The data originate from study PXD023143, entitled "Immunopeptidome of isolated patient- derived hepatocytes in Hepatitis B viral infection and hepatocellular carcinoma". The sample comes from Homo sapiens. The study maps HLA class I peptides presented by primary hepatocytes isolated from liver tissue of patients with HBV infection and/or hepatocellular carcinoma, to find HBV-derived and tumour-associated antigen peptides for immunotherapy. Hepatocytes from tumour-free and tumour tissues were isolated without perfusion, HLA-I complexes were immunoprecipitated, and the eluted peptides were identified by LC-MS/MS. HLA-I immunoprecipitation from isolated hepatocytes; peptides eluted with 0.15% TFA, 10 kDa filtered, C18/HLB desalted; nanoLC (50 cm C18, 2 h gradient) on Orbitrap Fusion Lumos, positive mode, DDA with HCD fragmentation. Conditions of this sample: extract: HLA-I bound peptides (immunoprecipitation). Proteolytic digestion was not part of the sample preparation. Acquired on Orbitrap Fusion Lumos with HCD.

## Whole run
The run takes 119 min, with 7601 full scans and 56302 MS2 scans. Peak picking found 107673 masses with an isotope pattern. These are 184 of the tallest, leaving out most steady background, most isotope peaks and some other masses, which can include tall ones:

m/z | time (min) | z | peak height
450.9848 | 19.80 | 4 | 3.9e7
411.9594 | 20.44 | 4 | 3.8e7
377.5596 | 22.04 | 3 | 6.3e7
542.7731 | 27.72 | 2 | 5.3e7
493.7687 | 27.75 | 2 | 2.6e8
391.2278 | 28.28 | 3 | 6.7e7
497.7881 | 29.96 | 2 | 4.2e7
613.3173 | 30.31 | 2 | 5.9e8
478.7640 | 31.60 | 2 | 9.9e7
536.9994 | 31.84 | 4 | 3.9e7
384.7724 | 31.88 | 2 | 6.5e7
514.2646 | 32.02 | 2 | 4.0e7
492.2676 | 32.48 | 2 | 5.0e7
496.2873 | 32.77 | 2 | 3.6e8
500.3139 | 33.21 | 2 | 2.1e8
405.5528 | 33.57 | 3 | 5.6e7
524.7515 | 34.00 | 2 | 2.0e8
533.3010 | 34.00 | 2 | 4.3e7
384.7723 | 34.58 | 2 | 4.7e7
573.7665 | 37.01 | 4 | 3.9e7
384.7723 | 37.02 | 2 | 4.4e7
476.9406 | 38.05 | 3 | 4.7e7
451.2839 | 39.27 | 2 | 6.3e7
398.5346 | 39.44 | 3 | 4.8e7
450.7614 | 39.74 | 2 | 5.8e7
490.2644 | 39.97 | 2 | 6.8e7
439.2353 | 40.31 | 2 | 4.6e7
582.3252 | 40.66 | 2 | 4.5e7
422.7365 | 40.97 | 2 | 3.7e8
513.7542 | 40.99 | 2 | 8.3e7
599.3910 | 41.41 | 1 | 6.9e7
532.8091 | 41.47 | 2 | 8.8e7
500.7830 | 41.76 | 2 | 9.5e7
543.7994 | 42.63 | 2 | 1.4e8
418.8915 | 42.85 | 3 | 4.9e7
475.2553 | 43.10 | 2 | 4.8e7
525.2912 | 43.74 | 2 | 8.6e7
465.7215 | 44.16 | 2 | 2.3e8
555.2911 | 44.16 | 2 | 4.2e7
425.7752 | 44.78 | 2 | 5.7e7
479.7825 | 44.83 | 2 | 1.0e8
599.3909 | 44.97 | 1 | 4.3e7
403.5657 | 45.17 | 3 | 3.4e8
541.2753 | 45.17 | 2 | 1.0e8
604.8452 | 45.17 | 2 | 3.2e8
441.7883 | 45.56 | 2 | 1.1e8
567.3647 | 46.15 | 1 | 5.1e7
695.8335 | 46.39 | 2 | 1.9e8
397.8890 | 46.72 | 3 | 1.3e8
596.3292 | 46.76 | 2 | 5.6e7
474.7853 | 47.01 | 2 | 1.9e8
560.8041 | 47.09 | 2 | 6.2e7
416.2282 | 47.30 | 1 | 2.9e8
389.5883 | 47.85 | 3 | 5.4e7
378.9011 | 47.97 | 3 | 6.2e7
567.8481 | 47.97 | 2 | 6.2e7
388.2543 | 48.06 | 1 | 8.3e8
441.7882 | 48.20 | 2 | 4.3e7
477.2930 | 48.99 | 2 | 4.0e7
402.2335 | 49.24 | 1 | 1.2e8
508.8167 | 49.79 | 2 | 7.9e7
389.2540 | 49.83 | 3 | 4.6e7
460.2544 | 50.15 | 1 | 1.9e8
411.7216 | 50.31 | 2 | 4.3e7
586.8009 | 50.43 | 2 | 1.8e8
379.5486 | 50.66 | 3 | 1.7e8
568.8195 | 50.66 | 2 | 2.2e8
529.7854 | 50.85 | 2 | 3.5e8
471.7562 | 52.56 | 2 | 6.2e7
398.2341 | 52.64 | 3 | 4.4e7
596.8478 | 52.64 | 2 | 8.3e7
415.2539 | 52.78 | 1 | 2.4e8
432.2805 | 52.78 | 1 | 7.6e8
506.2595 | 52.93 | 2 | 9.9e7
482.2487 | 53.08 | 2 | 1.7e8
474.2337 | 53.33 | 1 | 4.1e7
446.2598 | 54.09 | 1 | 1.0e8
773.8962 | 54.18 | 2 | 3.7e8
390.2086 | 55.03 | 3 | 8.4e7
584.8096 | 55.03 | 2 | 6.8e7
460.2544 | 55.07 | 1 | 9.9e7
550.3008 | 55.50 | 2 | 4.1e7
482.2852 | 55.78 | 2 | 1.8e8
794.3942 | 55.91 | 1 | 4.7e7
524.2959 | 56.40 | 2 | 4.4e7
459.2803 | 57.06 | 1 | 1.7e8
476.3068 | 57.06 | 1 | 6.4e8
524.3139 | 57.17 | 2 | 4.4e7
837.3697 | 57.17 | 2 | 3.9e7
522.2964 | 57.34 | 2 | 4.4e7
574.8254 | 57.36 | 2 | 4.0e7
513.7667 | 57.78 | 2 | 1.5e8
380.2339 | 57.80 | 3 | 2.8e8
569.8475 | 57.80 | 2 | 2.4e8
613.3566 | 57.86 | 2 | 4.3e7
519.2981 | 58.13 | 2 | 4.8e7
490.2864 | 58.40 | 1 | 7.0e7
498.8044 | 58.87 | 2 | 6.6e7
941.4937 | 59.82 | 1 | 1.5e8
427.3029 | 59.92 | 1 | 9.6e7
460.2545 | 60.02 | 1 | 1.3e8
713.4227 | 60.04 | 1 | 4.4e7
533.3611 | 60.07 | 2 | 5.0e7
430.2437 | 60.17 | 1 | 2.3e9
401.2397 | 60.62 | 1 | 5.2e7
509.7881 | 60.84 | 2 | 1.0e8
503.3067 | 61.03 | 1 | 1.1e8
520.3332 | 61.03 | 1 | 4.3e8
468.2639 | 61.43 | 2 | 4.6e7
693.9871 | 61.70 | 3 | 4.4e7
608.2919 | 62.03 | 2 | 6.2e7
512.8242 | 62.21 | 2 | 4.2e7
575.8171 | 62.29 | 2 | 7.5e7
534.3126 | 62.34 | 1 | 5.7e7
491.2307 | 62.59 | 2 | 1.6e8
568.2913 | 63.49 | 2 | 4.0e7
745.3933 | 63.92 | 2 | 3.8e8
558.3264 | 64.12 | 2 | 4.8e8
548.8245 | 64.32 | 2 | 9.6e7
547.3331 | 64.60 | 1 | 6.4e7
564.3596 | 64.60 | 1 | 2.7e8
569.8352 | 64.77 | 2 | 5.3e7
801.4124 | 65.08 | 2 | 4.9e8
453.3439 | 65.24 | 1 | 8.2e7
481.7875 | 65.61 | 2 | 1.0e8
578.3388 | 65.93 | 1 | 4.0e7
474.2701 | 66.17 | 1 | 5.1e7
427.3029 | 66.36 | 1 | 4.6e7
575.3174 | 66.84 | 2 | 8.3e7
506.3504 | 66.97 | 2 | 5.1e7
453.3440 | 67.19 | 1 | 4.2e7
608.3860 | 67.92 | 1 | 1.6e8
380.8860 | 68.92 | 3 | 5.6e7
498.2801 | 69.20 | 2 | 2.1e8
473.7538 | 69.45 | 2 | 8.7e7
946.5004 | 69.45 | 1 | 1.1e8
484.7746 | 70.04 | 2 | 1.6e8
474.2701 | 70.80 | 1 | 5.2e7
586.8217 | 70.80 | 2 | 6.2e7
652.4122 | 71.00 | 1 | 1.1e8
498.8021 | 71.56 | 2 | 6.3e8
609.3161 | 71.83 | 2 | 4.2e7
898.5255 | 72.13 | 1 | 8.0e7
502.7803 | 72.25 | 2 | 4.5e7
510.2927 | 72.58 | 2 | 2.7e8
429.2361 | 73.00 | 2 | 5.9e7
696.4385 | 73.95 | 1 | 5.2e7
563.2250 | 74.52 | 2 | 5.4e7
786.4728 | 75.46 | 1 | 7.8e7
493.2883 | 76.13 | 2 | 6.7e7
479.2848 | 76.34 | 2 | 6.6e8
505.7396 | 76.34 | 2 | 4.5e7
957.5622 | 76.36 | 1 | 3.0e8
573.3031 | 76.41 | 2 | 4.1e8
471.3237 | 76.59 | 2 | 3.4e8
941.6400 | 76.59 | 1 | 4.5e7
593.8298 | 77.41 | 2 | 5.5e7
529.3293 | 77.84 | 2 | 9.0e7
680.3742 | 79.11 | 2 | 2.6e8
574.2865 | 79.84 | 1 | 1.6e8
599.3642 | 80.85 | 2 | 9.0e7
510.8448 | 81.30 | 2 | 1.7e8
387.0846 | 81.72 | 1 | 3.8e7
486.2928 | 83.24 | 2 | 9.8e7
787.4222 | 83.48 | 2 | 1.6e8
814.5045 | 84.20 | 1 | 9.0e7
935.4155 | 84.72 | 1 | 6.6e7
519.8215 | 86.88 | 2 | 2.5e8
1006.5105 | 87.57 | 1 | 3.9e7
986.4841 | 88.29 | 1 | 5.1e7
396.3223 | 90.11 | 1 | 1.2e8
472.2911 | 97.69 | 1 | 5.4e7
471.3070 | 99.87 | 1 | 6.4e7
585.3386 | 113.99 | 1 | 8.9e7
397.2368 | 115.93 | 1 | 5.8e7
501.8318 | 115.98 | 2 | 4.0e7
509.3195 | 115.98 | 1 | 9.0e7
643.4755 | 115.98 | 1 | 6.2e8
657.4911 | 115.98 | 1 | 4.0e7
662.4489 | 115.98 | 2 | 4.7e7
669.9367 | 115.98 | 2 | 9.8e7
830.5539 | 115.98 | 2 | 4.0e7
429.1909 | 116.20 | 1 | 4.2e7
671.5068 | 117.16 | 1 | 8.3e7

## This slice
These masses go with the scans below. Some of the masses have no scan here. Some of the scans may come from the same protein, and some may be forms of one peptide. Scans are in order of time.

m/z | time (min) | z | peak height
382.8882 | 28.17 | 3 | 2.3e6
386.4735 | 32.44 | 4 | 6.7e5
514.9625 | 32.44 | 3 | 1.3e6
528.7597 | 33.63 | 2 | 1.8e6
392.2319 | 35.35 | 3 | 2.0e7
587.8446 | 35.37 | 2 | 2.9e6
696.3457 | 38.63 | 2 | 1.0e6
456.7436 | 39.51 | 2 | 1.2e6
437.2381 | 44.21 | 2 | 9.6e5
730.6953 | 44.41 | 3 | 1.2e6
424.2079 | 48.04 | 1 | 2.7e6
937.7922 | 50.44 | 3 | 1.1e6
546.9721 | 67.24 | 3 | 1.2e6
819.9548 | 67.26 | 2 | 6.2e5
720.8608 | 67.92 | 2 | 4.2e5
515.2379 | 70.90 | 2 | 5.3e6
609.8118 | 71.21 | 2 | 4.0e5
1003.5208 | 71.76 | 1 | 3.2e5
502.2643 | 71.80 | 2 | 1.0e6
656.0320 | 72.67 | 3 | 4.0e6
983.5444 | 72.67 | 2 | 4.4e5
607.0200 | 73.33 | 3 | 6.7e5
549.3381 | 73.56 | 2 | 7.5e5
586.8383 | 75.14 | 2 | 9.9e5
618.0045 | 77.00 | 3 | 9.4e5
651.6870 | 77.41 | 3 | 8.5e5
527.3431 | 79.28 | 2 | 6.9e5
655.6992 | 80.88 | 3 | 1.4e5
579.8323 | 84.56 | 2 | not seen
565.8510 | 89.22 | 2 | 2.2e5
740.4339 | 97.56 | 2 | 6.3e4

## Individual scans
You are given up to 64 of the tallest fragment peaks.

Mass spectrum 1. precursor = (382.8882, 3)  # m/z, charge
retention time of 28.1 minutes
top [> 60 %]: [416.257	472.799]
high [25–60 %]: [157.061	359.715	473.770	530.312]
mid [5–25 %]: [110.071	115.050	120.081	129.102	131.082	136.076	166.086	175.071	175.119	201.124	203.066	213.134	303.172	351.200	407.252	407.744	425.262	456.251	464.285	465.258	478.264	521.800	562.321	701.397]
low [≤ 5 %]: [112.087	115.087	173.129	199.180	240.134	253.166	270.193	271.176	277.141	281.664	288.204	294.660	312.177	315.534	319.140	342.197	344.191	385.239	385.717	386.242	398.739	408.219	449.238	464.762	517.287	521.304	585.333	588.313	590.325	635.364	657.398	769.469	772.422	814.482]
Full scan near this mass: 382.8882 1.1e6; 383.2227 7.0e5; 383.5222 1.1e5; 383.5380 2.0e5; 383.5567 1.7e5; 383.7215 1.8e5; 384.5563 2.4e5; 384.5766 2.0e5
Best hit: SDLLRHHRI
Reliability: likely, 75%
Competing matches: SDLIRHHRI [long shot, 20%]
Protein: Zinc finger protein 594 (ZNF594, Q96JF6) (or a close relative)
Identified fragments for the leading candidate: 110.071 (immonium H), 112.087 (immonium R-NH3), 175.071 (a2), 203.066 (b2), 213.134 (y3(2+)), 270.193 (y2-H2O), 271.176 (y2-NH3), 281.664 (y4(2+)), 288.204 (y2), 315.534 (y7(3+)), 351.200 (y5-NH3(2+)), 359.715 (y5(2+)), 407.252 (y3-H2O), 407.744 (y6-NH3(2+)), 416.257 (y6(2+)), 425.262 (y3), 464.285 (y7-NH3(2+)), 472.799 (y7(2+)), 521.304 (y8-H2O(2+)), 521.800 (y8-NH3(2+)), 530.312 (y8(2+)), 562.321 (y4), 585.333 (b5), 701.397 (y5-NH3), 814.482 (y6-NH3)

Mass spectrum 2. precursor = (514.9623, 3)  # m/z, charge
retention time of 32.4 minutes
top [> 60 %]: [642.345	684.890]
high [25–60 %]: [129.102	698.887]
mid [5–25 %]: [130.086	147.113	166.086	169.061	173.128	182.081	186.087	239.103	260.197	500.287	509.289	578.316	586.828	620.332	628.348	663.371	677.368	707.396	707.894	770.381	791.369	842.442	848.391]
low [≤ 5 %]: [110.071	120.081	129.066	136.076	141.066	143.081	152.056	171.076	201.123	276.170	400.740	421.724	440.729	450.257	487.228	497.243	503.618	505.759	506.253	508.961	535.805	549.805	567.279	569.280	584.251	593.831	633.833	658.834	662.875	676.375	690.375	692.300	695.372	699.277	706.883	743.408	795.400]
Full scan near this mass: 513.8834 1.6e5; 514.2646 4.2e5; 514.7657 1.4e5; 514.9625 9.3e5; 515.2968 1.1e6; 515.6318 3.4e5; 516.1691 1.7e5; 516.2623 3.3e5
Best hit: TVRGSLERQAGQIK
Reliability: near certain, 99%
Competing matches: none in contention
Protein: Caveolae-associated protein 1 (CAVIN1, Q6NZI2)
Identified fragments: 129.066 (int AG), 129.102 (y1-H2O), 130.086 (y1-NH3), 147.113 (y1), 173.128 (a2), 201.123 (b2), 260.197 (y2), 400.740 (y7(2+)), 450.257 (b8(2+)), 508.961 (precursor-H2O(3+)), 509.289 (precursor-NH3(3+)), 549.805 (b10(2+)), 578.316 (b11(2+)), 593.831 (y11(2+)), 633.833 (b12-NH3(2+)), 642.345 (b12(2+)), 662.875 (y12-H2O(2+)), 663.371 (y12-NH3(2+)), 690.375 (b13-NH3(2+)), 698.887 (b13(2+)), 743.408 (b7)
Probably co-isolated: GQFKKSDAF, 2+, precursor 514.26. Ions: 166.086 (y1), 186.087 (b2), 567.279 (y5), 676.375 (b6), 695.372 (y6), 842.442 (y7)

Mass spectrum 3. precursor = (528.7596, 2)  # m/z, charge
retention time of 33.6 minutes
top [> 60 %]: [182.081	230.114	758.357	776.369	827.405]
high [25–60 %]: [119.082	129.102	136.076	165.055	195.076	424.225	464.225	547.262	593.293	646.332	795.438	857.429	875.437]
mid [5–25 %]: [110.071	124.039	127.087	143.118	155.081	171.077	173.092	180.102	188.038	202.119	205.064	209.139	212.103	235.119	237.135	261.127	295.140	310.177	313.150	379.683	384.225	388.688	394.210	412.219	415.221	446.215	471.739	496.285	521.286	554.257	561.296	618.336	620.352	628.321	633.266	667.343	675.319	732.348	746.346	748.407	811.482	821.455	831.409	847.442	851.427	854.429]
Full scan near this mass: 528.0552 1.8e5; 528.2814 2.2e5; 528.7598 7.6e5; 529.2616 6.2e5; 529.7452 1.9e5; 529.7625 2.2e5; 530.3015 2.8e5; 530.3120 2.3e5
Best hit: TQPHPNTVY
Reliability: near certain, 99%
Competing matches: none in contention
Protein: Stathmin-3 (STMN3, Q9NZ72)
Identified fragments: 110.071 (immonium H), 136.076 (immonium Y), 182.081 (y1), 202.119 (a2), 212.103 (b2-H2O), 230.114 (b2), 235.119 (int PH), 295.140 (int PNT-H2O), 313.150 (int PNT), 379.683 (b7-H2O(2+)), 388.688 (b7(2+)), 412.219 (int PNTV), 446.215 (b4-H2O), 464.225 (b4), 547.262 (int PHPNT), 593.293 (y5), 646.332 (int PHPNTV), 675.319 (b6), 758.357 (b7-H2O), 776.369 (b7), 827.405 (y7), 847.442 (a8), 857.429 (b8-H2O), 875.437 (b8)

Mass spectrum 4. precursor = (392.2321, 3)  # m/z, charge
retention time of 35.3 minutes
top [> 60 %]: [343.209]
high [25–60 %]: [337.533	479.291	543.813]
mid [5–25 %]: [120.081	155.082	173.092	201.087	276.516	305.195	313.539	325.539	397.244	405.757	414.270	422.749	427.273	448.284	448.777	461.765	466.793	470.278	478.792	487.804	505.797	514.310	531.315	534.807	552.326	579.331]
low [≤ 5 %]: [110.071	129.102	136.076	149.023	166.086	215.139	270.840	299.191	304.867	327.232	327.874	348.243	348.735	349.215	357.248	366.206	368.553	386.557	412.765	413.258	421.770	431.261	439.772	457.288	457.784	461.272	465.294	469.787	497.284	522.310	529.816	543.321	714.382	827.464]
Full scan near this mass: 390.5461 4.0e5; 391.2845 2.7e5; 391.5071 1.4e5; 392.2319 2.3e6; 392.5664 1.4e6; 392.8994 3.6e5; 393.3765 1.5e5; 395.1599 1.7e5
Best hit: AELLRRRNF
Reliability: near certain, 99%
Competing matches: none in contention
Protein: Caveolae-associated protein 1 (CAVIN1, Q6NZI2)
Identified fragments: 120.081 (immonium F), 166.086 (y1), 173.092 (a2), 201.087 (b2), 325.539 (y7(3+)), 366.206 (y5-NH3(2+)), 368.553 (y8(3+)), 386.557 (precursor-NH3(3+)), 422.749 (y6-NH3(2+)), 431.261 (y6(2+)), 439.772 (b7-NH3(2+)), 448.284 (b7(2+)), 479.291 (y7-NH3(2+)), 487.804 (y7(2+)), 543.321 (y8-H2O(2+)), 543.813 (y8-NH3(2+)), 552.326 (y8(2+))

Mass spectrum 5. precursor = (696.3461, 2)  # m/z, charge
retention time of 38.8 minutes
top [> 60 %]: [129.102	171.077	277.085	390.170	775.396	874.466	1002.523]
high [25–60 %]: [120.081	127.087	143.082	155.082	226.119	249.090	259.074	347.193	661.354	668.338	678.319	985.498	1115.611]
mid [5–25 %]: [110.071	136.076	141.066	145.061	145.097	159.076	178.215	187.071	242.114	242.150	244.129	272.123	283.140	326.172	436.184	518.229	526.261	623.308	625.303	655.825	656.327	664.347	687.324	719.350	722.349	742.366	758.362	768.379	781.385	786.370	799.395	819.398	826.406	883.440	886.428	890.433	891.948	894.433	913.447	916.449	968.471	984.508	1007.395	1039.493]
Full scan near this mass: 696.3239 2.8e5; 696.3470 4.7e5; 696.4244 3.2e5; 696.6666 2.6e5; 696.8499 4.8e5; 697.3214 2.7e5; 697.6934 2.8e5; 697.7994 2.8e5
Best hit: M[+15.9949]EIQVNGGTVAEK
Reliability: near certain, 99%
Competing matches: none in contention
Protein: Large ribosomal subunit protein uL3 (RPL3, P39023)
Identified fragments: 129.102 (y1-H2O), 141.066 (int GT-H2O), 159.076 (int GT), 242.150 (int IQ), 249.090 (a2), 259.074 (b2-H2O), 277.085 (b2), 326.172 (b3-CH4SO), 347.193 (y3), 390.170 (b3), 518.229 (b4), 661.354 (y7), 664.347 (precursor-CH4SO(2+)), 758.362 (y8-NH3), 775.396 (y8), 781.385 (b8-CH4SO), 874.466 (y9), 984.508 (y10-H2O), 985.498 (y10-NH3), 1002.523 (y10), 1115.611 (y11)

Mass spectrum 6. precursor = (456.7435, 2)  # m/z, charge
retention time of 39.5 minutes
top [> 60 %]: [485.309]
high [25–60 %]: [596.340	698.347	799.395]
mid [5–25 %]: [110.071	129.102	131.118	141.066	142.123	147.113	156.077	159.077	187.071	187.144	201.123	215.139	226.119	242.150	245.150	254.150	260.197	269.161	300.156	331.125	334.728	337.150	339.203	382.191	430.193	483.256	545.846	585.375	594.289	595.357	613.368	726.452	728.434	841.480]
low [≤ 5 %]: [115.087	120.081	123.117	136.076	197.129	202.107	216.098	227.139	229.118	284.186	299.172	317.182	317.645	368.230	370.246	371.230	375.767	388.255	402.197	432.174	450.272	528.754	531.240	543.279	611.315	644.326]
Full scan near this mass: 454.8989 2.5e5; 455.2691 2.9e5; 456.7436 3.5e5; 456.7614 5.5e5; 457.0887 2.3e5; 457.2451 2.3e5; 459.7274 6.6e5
Best hit: ITSQDVLH
Reliability: near certain, 99%
Competing matches: none in contention
Protein: Cytochrome c oxidase subunit 2 (MT-CO2, P00403)
Identified fragments: 110.071 (immonium H), 156.077 (y1), 187.144 (a2), 197.129 (b2-H2O), 215.139 (b2), 269.161 (y2), 331.125 (int SQD), 368.230 (y3), 430.193 (int SQDV), 432.174 (int TSQD), 483.256 (y4), 594.289 (y5-NH3), 611.315 (y5), 644.326 (b6), 698.347 (y6), 799.395 (y7)

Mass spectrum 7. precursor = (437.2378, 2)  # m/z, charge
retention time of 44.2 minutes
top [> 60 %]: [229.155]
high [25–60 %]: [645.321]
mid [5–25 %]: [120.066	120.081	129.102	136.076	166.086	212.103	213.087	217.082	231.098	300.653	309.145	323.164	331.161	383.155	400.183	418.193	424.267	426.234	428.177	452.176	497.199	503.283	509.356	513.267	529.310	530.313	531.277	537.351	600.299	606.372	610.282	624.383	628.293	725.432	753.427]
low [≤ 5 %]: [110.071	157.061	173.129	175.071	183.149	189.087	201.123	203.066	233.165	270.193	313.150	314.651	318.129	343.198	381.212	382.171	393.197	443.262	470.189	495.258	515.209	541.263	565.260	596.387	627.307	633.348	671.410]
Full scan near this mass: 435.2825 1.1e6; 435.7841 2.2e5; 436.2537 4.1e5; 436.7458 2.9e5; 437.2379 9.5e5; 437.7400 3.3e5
Best hit: SDKSINPL
Reliability: near certain, 99%
Competing matches: none in contention
Protein: Large ribosomal subunit protein uL3 (RPL3, P39023)
Identified fragments: 173.129 (int SI-CO), 175.071 (a2), 201.123 (int SI), 203.066 (b2), 212.103 (int NP), 229.155 (y2), 313.150 (b3-H2O), 314.651 (b6-NH3(2+)), 323.164 (b6(2+)), 331.161 (b3), 343.198 (y3), 400.183 (b4-H2O), 418.193 (b4), 443.262 (int KSIN), 503.283 (a5), 513.267 (b5-H2O), 531.277 (b5), 627.307 (b6-H2O), 628.293 (b6-NH3), 645.321 (b6), 671.410 (y6)

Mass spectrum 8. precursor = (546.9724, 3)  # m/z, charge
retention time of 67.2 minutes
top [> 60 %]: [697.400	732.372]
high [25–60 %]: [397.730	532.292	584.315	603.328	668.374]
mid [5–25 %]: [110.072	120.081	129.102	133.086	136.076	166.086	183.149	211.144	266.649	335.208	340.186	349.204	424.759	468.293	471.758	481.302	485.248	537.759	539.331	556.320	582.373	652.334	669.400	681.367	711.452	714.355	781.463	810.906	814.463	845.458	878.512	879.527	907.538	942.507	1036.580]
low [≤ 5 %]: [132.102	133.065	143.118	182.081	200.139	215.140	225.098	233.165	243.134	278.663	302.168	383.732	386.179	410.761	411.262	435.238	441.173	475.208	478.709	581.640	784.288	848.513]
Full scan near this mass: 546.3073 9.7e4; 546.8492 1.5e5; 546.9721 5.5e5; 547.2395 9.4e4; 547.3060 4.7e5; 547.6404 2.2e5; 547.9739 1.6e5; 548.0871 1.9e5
Best hit: DNRVVLPIEAPIRM[+15.9949]
Reliability: near certain, 99%
Competing matches: none in contention
Protein: Cytochrome c oxidase subunit 2 (MT-CO2, P00403)
Identified fragments: 183.149 (int LP-CO), 211.144 (int LP), 215.140 (int IE-CO), 243.134 (int IE), 266.649 (y4(2+)), 302.168 (y5(2+)), 340.186 (int PIE), 349.204 (b6(2+)), 386.179 (b3), 397.730 (b7(2+)), 435.238 (y3), 468.293 (y4-CH4SO), 471.758 (y8(2+)), 485.248 (b4), 532.292 (y4), 539.331 (y5-CH4SO), 556.320 (a5), 584.315 (b5), 603.328 (y5), 668.374 (y6-CH4SO), 669.400 (a6), 697.400 (b6), 714.355 (y6-H2O), 732.372 (y6), 781.463 (y7-CH4SO), 845.458 (y7), 878.512 (y8-CH4SO), 907.538 (b8), 942.507 (y8), 1036.580 (b9)

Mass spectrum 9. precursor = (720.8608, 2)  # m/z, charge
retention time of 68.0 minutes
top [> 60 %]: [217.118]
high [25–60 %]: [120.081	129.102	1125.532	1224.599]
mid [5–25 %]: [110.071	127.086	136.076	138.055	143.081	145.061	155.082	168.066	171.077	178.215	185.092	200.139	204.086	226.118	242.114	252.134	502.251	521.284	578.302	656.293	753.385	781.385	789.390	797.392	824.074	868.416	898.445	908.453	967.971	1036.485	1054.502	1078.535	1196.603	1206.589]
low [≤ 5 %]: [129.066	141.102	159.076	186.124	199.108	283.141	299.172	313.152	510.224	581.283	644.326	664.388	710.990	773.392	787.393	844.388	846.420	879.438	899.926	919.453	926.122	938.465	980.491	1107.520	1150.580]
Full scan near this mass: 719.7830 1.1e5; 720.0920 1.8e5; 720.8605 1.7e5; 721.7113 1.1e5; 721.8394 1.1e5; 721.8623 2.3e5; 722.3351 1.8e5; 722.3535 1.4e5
Best hit: TSQDVLHSWAVPT
Reliability: near certain, 99%
Competing matches: none in contention
Protein: Cytochrome c oxidase subunit 2 (MT-CO2, P00403)
Identified fragments: 110.071 (immonium H), 171.077 (b2-H2O), 199.108 (y2-H2O), 217.118 (y2), 644.326 (b6), 753.385 (a7), 781.385 (b7), 797.392 (y7), 868.416 (b8), 1036.485 (b9-H2O), 1054.502 (b9), 1107.520 (b10-H2O), 1125.532 (b10), 1196.603 (a11), 1206.589 (b11-H2O), 1224.599 (b11)

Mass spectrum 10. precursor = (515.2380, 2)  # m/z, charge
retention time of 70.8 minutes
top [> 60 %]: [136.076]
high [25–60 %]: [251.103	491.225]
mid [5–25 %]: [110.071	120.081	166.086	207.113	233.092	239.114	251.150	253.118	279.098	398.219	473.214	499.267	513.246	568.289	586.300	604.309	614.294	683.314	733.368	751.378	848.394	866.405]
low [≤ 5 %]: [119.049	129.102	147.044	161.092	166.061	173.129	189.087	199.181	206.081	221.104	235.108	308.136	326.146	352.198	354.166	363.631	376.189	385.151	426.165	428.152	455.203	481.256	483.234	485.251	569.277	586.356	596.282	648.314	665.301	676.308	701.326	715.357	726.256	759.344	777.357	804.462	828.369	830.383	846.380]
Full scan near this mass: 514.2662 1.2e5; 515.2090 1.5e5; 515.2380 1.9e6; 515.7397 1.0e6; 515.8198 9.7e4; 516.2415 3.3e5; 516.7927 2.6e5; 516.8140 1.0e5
Best hit: YDFIHTSF
Reliability: near certain, 99%
Competing matches: none in contention
Protein: DNA repair endonuclease XPF (ERCC4, Q92889)
Identified fragments: 110.071 (immonium H), 120.081 (immonium F), 136.076 (immonium Y), 161.092 (int TS-CO), 166.086 (y1), 189.087 (int TS), 221.104 (int HT-H2O), 235.108 (y2-H2O), 239.114 (int HT), 251.103 (a2), 251.150 (int IH), 253.118 (y2), 279.098 (b2), 308.136 (int HTS-H2O), 326.146 (int HTS), 352.198 (int IHT), 354.166 (y3), 376.189 (y6(2+)), 398.219 (int FIH), 426.165 (b3), 473.214 (y4-H2O), 491.225 (y4), 499.267 (int FIHT), 513.246 (int DFIH), 586.300 (y5-H2O), 604.309 (y5), 648.314 (a5), 676.308 (b5), 733.368 (y6-H2O), 751.378 (y6), 759.344 (b6-H2O), 777.357 (b6), 846.380 (b7-H2O), 848.394 (y7-H2O), 866.405 (y7)

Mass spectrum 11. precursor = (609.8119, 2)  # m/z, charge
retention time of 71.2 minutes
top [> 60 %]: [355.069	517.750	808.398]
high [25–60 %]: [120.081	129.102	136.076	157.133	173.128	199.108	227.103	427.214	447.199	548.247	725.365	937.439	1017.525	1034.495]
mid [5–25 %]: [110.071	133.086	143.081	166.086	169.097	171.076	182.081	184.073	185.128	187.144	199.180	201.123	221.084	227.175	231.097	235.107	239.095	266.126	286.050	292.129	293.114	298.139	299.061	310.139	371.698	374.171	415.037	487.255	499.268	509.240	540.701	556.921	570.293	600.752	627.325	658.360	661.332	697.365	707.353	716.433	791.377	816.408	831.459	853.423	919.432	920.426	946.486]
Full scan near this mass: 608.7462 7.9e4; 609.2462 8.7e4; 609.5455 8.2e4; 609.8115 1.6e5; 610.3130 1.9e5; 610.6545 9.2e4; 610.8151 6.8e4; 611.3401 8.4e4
Best hit: ALPEFLTHQY
Reliability: near certain, 99%
Competing matches: none in contention
Protein: Solute carrier organic anion transporter family member 3A1 (SLCO3A1, Q9UIG8)
Identified fragments: 110.071 (immonium H), 120.081 (immonium F), 136.076 (immonium Y), 157.133 (a2), 182.081 (y1), 185.128 (b2), 199.108 (int PE-CO), 227.103 (int PE), 266.126 (int HQ), 292.129 (y2-H2O), 293.114 (y2-NH3), 310.139 (y2), 374.171 (int PEF), 447.199 (y3), 487.255 (int LPEF), 499.268 (int FLTH), 509.240 (y8-NH3(2+)), 517.750 (y8(2+)), 548.247 (y4), 661.332 (y5), 725.365 (int PEFLTH), 791.377 (y6-NH3), 808.398 (y6), 919.432 (y7-H2O), 937.439 (y7), 1034.495 (y8)

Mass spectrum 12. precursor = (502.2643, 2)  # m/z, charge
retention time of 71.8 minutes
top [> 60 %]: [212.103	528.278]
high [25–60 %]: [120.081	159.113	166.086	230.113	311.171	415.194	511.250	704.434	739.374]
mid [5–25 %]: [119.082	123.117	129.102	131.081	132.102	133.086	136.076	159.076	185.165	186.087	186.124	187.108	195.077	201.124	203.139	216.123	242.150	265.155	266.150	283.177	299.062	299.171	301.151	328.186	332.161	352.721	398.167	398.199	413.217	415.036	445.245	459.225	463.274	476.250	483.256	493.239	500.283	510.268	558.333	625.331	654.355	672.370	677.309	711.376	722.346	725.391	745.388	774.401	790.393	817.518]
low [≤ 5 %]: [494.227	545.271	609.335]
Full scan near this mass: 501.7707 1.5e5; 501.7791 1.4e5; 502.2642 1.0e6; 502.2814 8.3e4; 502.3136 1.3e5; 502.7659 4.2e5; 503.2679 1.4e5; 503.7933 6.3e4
Best hit: TQANIPNVF
Reliability: near certain, 99%
Competing matches: none in contention
Protein: Beta-secretase 2 (BACE2, Q9Y5Z0)
Identified fragments: 120.081 (immonium F), 166.086 (y1), 186.087 (int AN), 212.103 (b2-H2O), 230.113 (b2), 265.155 (y2), 299.171 (int ANI), 301.151 (b3), 311.171 (int PNV), 398.167 (b4-NH3), 415.194 (b4), 459.225 (y4-NH3), 476.250 (y4), 500.283 (a5), 510.268 (b5-H2O), 511.250 (b5-NH3), 528.278 (b5), 625.331 (b6), 711.376 (a7), 722.346 (b7-NH3), 739.374 (b7)

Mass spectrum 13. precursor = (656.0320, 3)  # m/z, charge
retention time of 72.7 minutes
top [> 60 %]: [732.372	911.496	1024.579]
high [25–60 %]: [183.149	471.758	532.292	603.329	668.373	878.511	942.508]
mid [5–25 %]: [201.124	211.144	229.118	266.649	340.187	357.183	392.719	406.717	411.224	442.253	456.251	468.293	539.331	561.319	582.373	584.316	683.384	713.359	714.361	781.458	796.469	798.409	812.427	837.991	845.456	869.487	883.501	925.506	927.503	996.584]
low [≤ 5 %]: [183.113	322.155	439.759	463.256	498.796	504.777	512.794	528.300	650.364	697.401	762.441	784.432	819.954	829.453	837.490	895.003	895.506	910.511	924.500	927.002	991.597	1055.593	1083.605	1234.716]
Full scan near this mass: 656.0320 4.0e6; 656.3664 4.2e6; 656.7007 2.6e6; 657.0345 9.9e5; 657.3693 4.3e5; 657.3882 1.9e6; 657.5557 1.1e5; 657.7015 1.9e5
Against scan 8, the neutral mass is about 327.18 Da heavier. The peaks in common include scan 8's y4, y4(2+), y5, y6, y7, y8 and y8(2+). Moved by the same mass, divided by the ion's charge: that scan's b3 to 713.359 (b6 here), b4 to 812.427 (b7 here), b5 to 911.496 (b8 here), b6 to 1024.579 (b9 here), b6(2+) to 512.794 (b9(2+) here).
Best hit: LDVDNRVVLPIEAPIRM[+15.9949]
Reliability: near certain, 99%
Competing matches: none in contention
Protein: Cytochrome c oxidase subunit 2 (MT-CO2, P00403)
Identified fragments: 183.149 (int LP-CO), 201.124 (a2), 211.144 (int LP), 229.118 (b2), 266.649 (y4(2+)), 322.155 (y2), 340.187 (int PIE), 357.183 (b6(2+)), 406.717 (b7(2+)), 411.224 (int PIEA), 439.759 (y8-CH4SO(2+)), 456.251 (b8(2+)), 468.293 (y4-CH4SO), 471.758 (y8(2+)), 512.794 (b9(2+)), 528.300 (y9(2+)), 532.292 (y4), 539.331 (y5-CH4SO), 561.319 (b10(2+)), 603.329 (y5), 668.373 (y6-CH4SO), 713.359 (b6), 714.361 (y6-H2O), 732.372 (y6), 762.441 (y13(2+)), 781.458 (y7-CH4SO), 784.432 (a7), 812.427 (b7), 819.954 (y14(2+)), 837.490 (y15-CH4SO(2+)), 837.991 (y15-CH4SO(2+) M+1), 845.456 (y7), 869.487 (y15(2+)), 878.511 (y8-CH4SO), 883.501 (a8), 895.003 (y16-CH4SO(2+)), 895.506 (y16-CH4SO(2+) M+1), 911.496 (b8), 924.500 (y8-H2O), 927.002 (y16(2+)), 927.503 (y16(2+) M+1), 942.508 (y8), 991.597 (y9-CH4SO), 996.584 (a9), 1024.579 (b9), 1055.593 (y9), 1234.716 (b11)

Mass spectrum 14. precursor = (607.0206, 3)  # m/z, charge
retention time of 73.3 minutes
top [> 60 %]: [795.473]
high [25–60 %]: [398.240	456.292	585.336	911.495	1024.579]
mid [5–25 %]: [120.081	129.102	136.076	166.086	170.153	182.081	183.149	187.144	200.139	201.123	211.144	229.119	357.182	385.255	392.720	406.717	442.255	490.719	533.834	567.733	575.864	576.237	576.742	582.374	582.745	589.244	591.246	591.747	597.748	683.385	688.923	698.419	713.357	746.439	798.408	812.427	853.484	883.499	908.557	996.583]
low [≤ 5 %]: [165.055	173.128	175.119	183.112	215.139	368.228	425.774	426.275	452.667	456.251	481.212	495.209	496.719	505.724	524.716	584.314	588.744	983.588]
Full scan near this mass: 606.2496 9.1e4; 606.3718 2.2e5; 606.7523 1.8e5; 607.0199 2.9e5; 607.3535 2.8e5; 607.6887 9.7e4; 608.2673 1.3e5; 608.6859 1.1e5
Against scan 13, this peptide measures about 147.03 Da lighter. Recurring here: that scan's b2, b6, b6(2+), b7, b7(2+), b8, b8(2+) and b9. Moved by the same mass: that scan's y2 to 175.119 (y1 here), y4 to 385.255 (y3 here), y5 to 456.292 (y4 here), y6 to 585.336 (y5 here), y7 to 698.419 (y6 here).
Best hit: LDVDNRVVLPIEAPIR
Reliability: near certain, 99%
Competing matches: none in contention
Protein: Cytochrome c oxidase subunit 2 (MT-CO2, P00403)
Identified fragments: 175.119 (y1), 183.149 (int LP-CO), 201.123 (a2), 211.144 (int LP), 229.119 (b2), 357.182 (b6(2+)), 368.228 (y3-NH3), 385.255 (y3), 398.240 (y7(2+)), 406.717 (b7(2+)), 456.251 (b8(2+)), 456.292 (y4), 585.336 (y5), 688.923 (y12(2+)), 698.419 (y6), 713.357 (b6), 746.439 (y13(2+)), 795.473 (y7), 812.427 (b7), 853.484 (y15(2+)), 883.499 (a8), 908.557 (y8), 911.495 (b8), 996.583 (a9), 1024.579 (b9)

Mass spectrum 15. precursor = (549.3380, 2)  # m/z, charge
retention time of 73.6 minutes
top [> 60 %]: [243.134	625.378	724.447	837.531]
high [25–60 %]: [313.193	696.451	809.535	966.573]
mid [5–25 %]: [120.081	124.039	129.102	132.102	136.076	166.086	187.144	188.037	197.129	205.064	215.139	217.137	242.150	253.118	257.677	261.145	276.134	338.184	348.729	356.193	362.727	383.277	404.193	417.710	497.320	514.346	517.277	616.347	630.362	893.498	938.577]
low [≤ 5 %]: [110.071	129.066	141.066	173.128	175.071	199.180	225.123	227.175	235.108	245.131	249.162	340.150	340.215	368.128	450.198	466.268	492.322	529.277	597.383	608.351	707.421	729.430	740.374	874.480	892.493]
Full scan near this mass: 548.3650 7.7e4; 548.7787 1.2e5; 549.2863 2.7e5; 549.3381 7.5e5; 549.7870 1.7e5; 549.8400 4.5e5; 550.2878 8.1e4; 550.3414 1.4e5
Best hit: RLINQVLEL
Reliability: near certain, 99%
Competing matches: none in contention
Protein: Short coiled-coil protein (SCOC, Q9UIL1)
Identified fragments: 132.102 (y1), 199.180 (int LI-CO), 227.175 (int LI), 243.134 (y2-H2O), 249.162 (b4(2+)), 261.145 (y2), 313.193 (b5(2+)), 356.193 (int INQ), 362.727 (b6(2+)), 383.277 (b3), 497.320 (b4), 597.383 (a5), 608.351 (b5-NH3), 625.378 (b5), 696.451 (a6), 707.421 (b6-NH3), 724.447 (b6), 809.535 (a7), 837.531 (b7), 938.577 (a8), 966.573 (b8)
Probably co-isolated: FQQLIQSSF, 2+, precursor 549.29. Ions: 166.086 (y1), 253.118 (y2), 276.134 (b2), 340.150 (y3), 404.193 (b3), 517.277 (b4), 630.362 (b5)

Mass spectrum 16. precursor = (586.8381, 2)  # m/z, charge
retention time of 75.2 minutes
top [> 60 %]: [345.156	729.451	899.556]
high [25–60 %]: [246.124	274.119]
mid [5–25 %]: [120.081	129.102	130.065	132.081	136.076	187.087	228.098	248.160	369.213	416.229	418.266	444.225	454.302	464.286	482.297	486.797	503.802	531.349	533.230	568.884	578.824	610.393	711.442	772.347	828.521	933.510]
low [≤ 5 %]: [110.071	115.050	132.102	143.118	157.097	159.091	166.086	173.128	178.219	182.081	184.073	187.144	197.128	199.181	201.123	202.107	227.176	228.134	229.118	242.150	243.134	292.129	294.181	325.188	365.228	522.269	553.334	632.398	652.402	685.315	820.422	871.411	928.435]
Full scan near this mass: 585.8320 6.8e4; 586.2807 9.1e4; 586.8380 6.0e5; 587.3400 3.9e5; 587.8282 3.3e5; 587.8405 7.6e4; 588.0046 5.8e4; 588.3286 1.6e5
Best hit: SWAVPTLGLKT
Reliability: near certain, 99%
Competing matches: none in contention
Protein: Cytochrome c oxidase subunit 2 (MT-CO2, P00403)
Identified fragments: 159.091 (immonium W), 197.128 (int VP), 246.124 (a2), 248.160 (y2), 274.119 (b2), 345.156 (b3), 365.228 (y7(2+)), 369.213 (int AVPT), 416.229 (a4), 418.266 (y4), 444.225 (b4), 482.297 (int PTLGL), 531.349 (y5), 610.393 (int PTLGLK), 632.398 (y6), 711.442 (y7-H2O), 729.451 (y7), 828.521 (y8), 899.556 (y9)

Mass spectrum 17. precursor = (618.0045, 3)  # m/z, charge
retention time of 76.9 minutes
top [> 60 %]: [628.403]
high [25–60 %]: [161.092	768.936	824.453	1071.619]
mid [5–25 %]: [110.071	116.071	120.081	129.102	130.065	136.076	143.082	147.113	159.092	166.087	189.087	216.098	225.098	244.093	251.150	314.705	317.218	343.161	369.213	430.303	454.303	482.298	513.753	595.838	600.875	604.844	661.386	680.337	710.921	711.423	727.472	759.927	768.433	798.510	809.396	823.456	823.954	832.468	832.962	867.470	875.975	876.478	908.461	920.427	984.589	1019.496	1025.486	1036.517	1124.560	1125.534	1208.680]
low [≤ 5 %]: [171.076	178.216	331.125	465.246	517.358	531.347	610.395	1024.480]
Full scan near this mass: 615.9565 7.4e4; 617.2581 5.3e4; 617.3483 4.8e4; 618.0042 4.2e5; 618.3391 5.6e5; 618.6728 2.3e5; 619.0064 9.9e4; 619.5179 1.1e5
Compared with scan 9, the neutral mass is about 411.28 Da heavier. The peaks in common include scan 9's b10. Shifted by that mass: that scan's y2 to 628.403 (y6 here), y7 to 1208.680 (y11 here).
Best hit: TSQDVLHSWAVPTLGLK
Reliability: near certain, 99%
Competing matches: none in contention
Protein: Cytochrome c oxidase subunit 2 (MT-CO2, P00403)
Identified fragments: 110.071 (immonium H), 129.102 (y1-H2O), 147.113 (y1), 159.092 (immonium W), 161.092 (a2), 171.076 (b2-H2O), 189.087 (b2), 216.098 (int SQ), 225.098 (int HS), 244.093 (int QD), 251.150 (int LH), 314.705 (y6(2+)), 317.218 (y3), 331.125 (int SQD), 343.161 (int QDV), 369.213 (int AVPT), 430.303 (y4), 465.246 (int DVLH), 482.298 (int PTLGL), 531.347 (y5), 595.838 (y11-H2O(2+)), 604.844 (y11(2+)), 610.395 (y6-H2O), 628.403 (y6), 661.386 (y12(2+)), 710.921 (y13(2+)), 711.423 (y13(2+) M+1), 727.472 (y7), 759.927 (y14-NH3(2+)), 768.433 (y14(2+)), 798.510 (y8), 823.456 (y15-H2O(2+)), 823.954 (y15-NH3(2+)), 824.453 (y15-NH3(2+) M+1), 832.468 (y15(2+)), 832.962 (y15(2+) M+1), 867.470 (y16-NH3(2+)), 875.975 (y16(2+)), 876.478 (y16(2+) M+1), 984.589 (y9), 1071.619 (y10), 1125.534 (b10), 1208.680 (y11)

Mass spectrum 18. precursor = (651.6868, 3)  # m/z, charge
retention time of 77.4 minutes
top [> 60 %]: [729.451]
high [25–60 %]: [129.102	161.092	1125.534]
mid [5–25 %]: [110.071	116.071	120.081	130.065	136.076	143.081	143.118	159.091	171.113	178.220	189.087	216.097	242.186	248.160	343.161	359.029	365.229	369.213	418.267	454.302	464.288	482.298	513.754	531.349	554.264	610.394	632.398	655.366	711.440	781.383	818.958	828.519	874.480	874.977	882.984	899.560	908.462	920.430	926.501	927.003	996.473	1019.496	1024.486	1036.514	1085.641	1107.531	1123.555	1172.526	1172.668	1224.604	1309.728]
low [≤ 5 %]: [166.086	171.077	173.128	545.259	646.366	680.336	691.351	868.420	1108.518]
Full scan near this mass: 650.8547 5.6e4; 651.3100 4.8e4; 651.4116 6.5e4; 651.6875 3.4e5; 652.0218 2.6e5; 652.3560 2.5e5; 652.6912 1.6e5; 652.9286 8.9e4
Relative to scan 17, the neutral mass is about 101.05 Da heavier. Shared peaks include that scan's b2 and b10. Moved by the same mass: scan 17's y1 to 248.160 (y2 here), y3 to 418.267 (y4 here), y4 to 531.349 (y5 here), y5 to 632.398 (y6 here), y6 to 729.451 (y7 here).
Best hit: TSQDVLHSWAVPTLGLKT
Reliability: near certain, 99%
Competing matches: none in contention
Protein: Cytochrome c oxidase subunit 2 (MT-CO2, P00403)
Identified fragments: 110.071 (immonium H), 116.071 (y2-NH3(2+)), 143.118 (int AV-CO), 159.091 (immonium W), 161.092 (a2), 171.077 (b2-H2O), 171.113 (int AV), 189.087 (b2), 216.097 (int SQ), 242.186 (int LK), 248.160 (y2), 343.161 (int QDV), 365.229 (y7(2+)), 369.213 (int AVPT), 418.267 (y4), 482.298 (int PTLGL), 531.349 (y5), 554.264 (b10-H2O(2+)), 610.394 (int PTLGLK), 632.398 (y6), 646.366 (y12-H2O(2+)), 655.366 (y12(2+)), 711.440 (y7-H2O), 729.451 (y7), 781.383 (b7), 818.958 (y15(2+)), 828.519 (y8), 868.420 (b8), 874.480 (y16-NH3(2+)), 874.977 (y16-NH3(2+) M+1), 882.984 (y16(2+)), 899.560 (y9), 926.501 (y17(2+)), 927.003 (y17(2+) M+1), 1085.641 (y10), 1107.531 (b10-H2O), 1125.534 (b10), 1172.668 (y11), 1224.604 (b11), 1309.728 (y12)

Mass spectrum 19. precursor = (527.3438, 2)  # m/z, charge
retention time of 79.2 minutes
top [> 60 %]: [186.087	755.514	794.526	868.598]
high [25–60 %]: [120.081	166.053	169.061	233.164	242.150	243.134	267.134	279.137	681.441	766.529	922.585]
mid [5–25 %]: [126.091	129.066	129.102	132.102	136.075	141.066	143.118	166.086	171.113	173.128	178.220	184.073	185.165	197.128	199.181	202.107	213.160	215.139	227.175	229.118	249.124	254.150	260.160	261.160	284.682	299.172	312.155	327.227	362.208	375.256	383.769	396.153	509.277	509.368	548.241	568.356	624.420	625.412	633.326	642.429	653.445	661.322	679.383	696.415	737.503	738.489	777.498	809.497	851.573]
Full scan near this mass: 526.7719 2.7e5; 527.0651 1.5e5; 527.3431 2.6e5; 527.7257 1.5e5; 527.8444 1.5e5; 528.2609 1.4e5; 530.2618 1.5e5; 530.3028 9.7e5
Best hit: GQILRIIQL
Reliability: near certain, 99%
Competing matches: none in contention
Protein: Focadhesin (FOCAD, Q5VW36)
Identified fragments: 132.102 (y1), 169.061 (b2-NH3), 186.087 (b2), 199.181 (int IL-CO), 227.175 (int IL), 242.150 (y2-H2O), 243.134 (y2-NH3), 260.160 (y2), 284.682 (b5(2+)), 299.172 (b3), 568.356 (b5), 642.429 (y5), 653.445 (a6), 681.441 (b6), 738.489 (y6-NH3), 755.514 (y6), 766.529 (a7), 777.498 (b7-NH3), 794.526 (b7), 851.573 (y7-NH3), 868.598 (y7), 922.585 (b8)

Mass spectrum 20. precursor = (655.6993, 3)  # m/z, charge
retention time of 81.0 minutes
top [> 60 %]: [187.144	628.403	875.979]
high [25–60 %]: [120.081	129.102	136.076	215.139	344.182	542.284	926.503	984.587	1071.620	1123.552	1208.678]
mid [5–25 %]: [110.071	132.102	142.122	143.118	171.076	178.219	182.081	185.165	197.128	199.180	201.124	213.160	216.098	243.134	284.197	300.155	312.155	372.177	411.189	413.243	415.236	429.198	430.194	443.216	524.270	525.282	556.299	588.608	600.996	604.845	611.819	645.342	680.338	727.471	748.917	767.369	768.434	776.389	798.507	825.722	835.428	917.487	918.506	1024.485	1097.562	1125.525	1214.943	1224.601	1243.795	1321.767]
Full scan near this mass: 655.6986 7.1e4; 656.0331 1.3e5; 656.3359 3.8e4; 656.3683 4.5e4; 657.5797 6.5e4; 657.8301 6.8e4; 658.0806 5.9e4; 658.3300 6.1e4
Compared with scan 17, the neutral mass is about 113.08 Da heavier. Shared peaks include scan 17's y7, y8, y9, y10, y11, y11(2+), y14(2+) and y16(2+).
Best hit: ITSQDVLHSWAVPTLGLK
Reliability: near certain, 99%
Competing matches: none in contention
Protein: Cytochrome c oxidase subunit 2 (MT-CO2, P00403)
Identified fragments: 110.071 (immonium H), 129.102 (y1-H2O), 185.165 (int VL-CO), 187.144 (a2), 197.128 (b2-H2O), 213.160 (int VL), 215.139 (b2), 216.098 (int SQ), 284.197 (int LGL), 430.194 (int SQDV), 604.845 (y11(2+)), 628.403 (y6), 727.471 (y7), 768.434 (y14(2+)), 798.507 (y8), 875.979 (y16(2+)), 926.503 (y17(2+)), 984.587 (y9), 1071.620 (y10), 1208.678 (y11), 1321.767 (y12)

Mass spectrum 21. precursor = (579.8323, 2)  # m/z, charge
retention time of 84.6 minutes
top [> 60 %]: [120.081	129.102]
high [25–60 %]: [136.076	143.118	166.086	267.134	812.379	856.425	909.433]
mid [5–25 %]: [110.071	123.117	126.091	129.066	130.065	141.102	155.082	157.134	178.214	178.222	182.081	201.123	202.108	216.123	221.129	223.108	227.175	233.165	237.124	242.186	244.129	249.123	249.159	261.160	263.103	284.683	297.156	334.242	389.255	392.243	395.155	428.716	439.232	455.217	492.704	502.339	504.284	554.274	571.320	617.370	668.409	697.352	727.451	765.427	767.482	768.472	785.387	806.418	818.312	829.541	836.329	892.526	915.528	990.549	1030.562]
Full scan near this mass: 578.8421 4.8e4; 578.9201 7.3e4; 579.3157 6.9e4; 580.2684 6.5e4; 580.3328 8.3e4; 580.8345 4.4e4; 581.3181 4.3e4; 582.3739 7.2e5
Best hit: KDFLKIFTF
Reliability: near certain, 99%
Competing matches: none in contention
Protein: Kinetochore protein NDC80 homolog (NDC80, O14777)
Identified fragments: 120.081 (immonium F), 166.086 (y1), 244.129 (b2), 249.123 (y2-H2O), 267.134 (y2), 389.255 (int FLK), 502.339 (int FLKI), 504.284 (b4), 571.320 (precursor-NH3(2+)), 727.451 (b6-H2O), 768.472 (y6), 892.526 (b7), 915.528 (y7), 1030.562 (y8)

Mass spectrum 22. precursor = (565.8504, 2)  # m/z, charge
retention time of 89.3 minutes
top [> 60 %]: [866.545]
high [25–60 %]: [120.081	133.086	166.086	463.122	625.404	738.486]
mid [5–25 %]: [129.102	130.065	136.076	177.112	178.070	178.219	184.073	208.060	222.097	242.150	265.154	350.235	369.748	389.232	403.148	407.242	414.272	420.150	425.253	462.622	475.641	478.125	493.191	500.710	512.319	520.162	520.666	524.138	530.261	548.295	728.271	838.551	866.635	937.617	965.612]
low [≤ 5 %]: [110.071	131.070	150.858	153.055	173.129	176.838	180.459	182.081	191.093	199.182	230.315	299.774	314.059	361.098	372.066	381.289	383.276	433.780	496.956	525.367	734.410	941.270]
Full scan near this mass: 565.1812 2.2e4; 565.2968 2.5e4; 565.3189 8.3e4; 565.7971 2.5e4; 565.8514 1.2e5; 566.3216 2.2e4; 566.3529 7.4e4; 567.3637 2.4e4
Best hit: RIIEILQVF
Reliability: near certain, 99%
Competing matches: none in contention
Protein: Son of sevenless homolog 2 (SOS2, Q07890) (or a close relative)
Identified fragments: 120.081 (immonium F), 166.086 (y1), 242.150 (int LQ), 265.154 (y2), 369.748 (b6(2+)), 383.276 (b3), 433.780 (b7(2+)), 512.319 (b4), 625.404 (b5), 738.486 (b6), 838.551 (a7), 866.545 (b7), 937.617 (a8), 965.612 (b8)

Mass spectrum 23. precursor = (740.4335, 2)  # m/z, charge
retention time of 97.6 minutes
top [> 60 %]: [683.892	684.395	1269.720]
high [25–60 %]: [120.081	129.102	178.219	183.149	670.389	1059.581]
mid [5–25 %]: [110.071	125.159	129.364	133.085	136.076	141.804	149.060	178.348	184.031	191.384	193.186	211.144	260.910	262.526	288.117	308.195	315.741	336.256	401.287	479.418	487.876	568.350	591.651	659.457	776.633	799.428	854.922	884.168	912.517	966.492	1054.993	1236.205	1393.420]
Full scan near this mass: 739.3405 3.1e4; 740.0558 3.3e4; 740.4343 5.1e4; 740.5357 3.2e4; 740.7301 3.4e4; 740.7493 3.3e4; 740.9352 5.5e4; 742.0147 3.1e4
Best hit: LPPLFLEPGDLRL
Reliability: near certain, 99%
Competing matches: none in contention
Protein: Cytochrome c oxidase subunit 2 (MT-CO2, P00403)
Identified fragments: 120.081 (immonium F), 183.149 (a2), 211.144 (b2), 308.195 (b3), 401.287 (y3), 568.350 (b5), 670.389 (y6), 683.892 (y12(2+)), 684.395 (y12(2+) M+1), 799.428 (y7), 912.517 (y8), 1059.581 (y9), 1269.720 (y11)

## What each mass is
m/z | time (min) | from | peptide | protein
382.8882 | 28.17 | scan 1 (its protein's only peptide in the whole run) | SDLLRHHRI (I or L uncertain) | ZNF594 (or a close relative) (rests on one peptide)
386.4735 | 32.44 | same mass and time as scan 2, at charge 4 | TVRGSLERQAGQIK | CAVIN1
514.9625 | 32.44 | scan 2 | TVRGSLERQAGQIK | CAVIN1
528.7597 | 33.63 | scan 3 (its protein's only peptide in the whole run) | TQPHPNTVY | STMN3 (rests on one peptide)
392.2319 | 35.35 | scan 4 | AELLRRRNF | CAVIN1
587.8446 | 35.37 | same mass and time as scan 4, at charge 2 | AELLRRRNF | CAVIN1
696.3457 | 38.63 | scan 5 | M[+15.9949]EIQVNGGTVAEK | RPL3
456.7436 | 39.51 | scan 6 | ITSQDVLH | MT-CO2
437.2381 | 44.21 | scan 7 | SDKSINPL | RPL3
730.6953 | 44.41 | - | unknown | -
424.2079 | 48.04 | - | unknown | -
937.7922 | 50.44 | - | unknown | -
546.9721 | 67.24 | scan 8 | DNRVVLPIEAPIRM[+15.9949] | MT-CO2
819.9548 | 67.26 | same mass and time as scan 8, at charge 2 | DNRVVLPIEAPIRM[+15.9949] | MT-CO2
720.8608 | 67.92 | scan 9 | TSQDVLHSWAVPT | MT-CO2
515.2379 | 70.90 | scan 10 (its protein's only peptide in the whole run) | YDFIHTSF | ERCC4 (rests on one peptide)
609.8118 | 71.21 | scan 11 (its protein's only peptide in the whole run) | ALPEFLTHQY | SLCO3A1 (rests on one peptide)
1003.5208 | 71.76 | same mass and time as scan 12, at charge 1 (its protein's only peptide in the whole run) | TQANIPNVF | BACE2 (rests on one peptide)
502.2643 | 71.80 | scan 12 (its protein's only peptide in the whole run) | TQANIPNVF | BACE2 (rests on one peptide)
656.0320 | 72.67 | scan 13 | LDVDNRVVLPIEAPIRM[+15.9949] | MT-CO2
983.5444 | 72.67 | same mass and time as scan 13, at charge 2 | LDVDNRVVLPIEAPIRM[+15.9949] | MT-CO2
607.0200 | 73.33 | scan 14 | LDVDNRVVLPIEAPIR | MT-CO2
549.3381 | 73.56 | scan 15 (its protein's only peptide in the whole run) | RLINQVLEL | SCOC (rests on one peptide)
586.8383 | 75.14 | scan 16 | SWAVPTLGLKT | MT-CO2
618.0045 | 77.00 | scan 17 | TSQDVLHSWAVPTLGLK | MT-CO2
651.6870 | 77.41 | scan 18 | TSQDVLHSWAVPTLGLKT | MT-CO2
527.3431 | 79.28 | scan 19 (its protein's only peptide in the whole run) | GQILRIIQL | FOCAD (rests on one peptide)
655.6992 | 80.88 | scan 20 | ITSQDVLHSWAVPTLGLK | MT-CO2
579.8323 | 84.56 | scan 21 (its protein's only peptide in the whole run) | KDFLKIFTF | NDC80 (rests on one peptide)
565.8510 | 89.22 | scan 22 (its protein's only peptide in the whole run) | RIIEILQVF | SOS2 (or a close relative) (rests on one peptide)
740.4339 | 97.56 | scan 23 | LPPLFLEPGDLRL | MT-CO2

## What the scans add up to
- Scans 2 and 4: 2 peptides of Caveolae-associated protein 1 (CAVIN1, Q6NZI2). These scans cover residues 123-136 and 143-151 of its 390 residues.
- Scans 5 and 7: 2 peptides of Large ribosomal subunit protein uL3 (RPL3, P39023). These scans cover residues 181-193 and 310-317 of its 403 residues.
- Scans 6, 8, 9, 13, 14, 16, 17, 18, 20 and 23: 10 peptides of Cytochrome c oxidase subunit 2 (MT-CO2, P00403). These scans cover residues 123-152 and 154-172 of its 227 residues.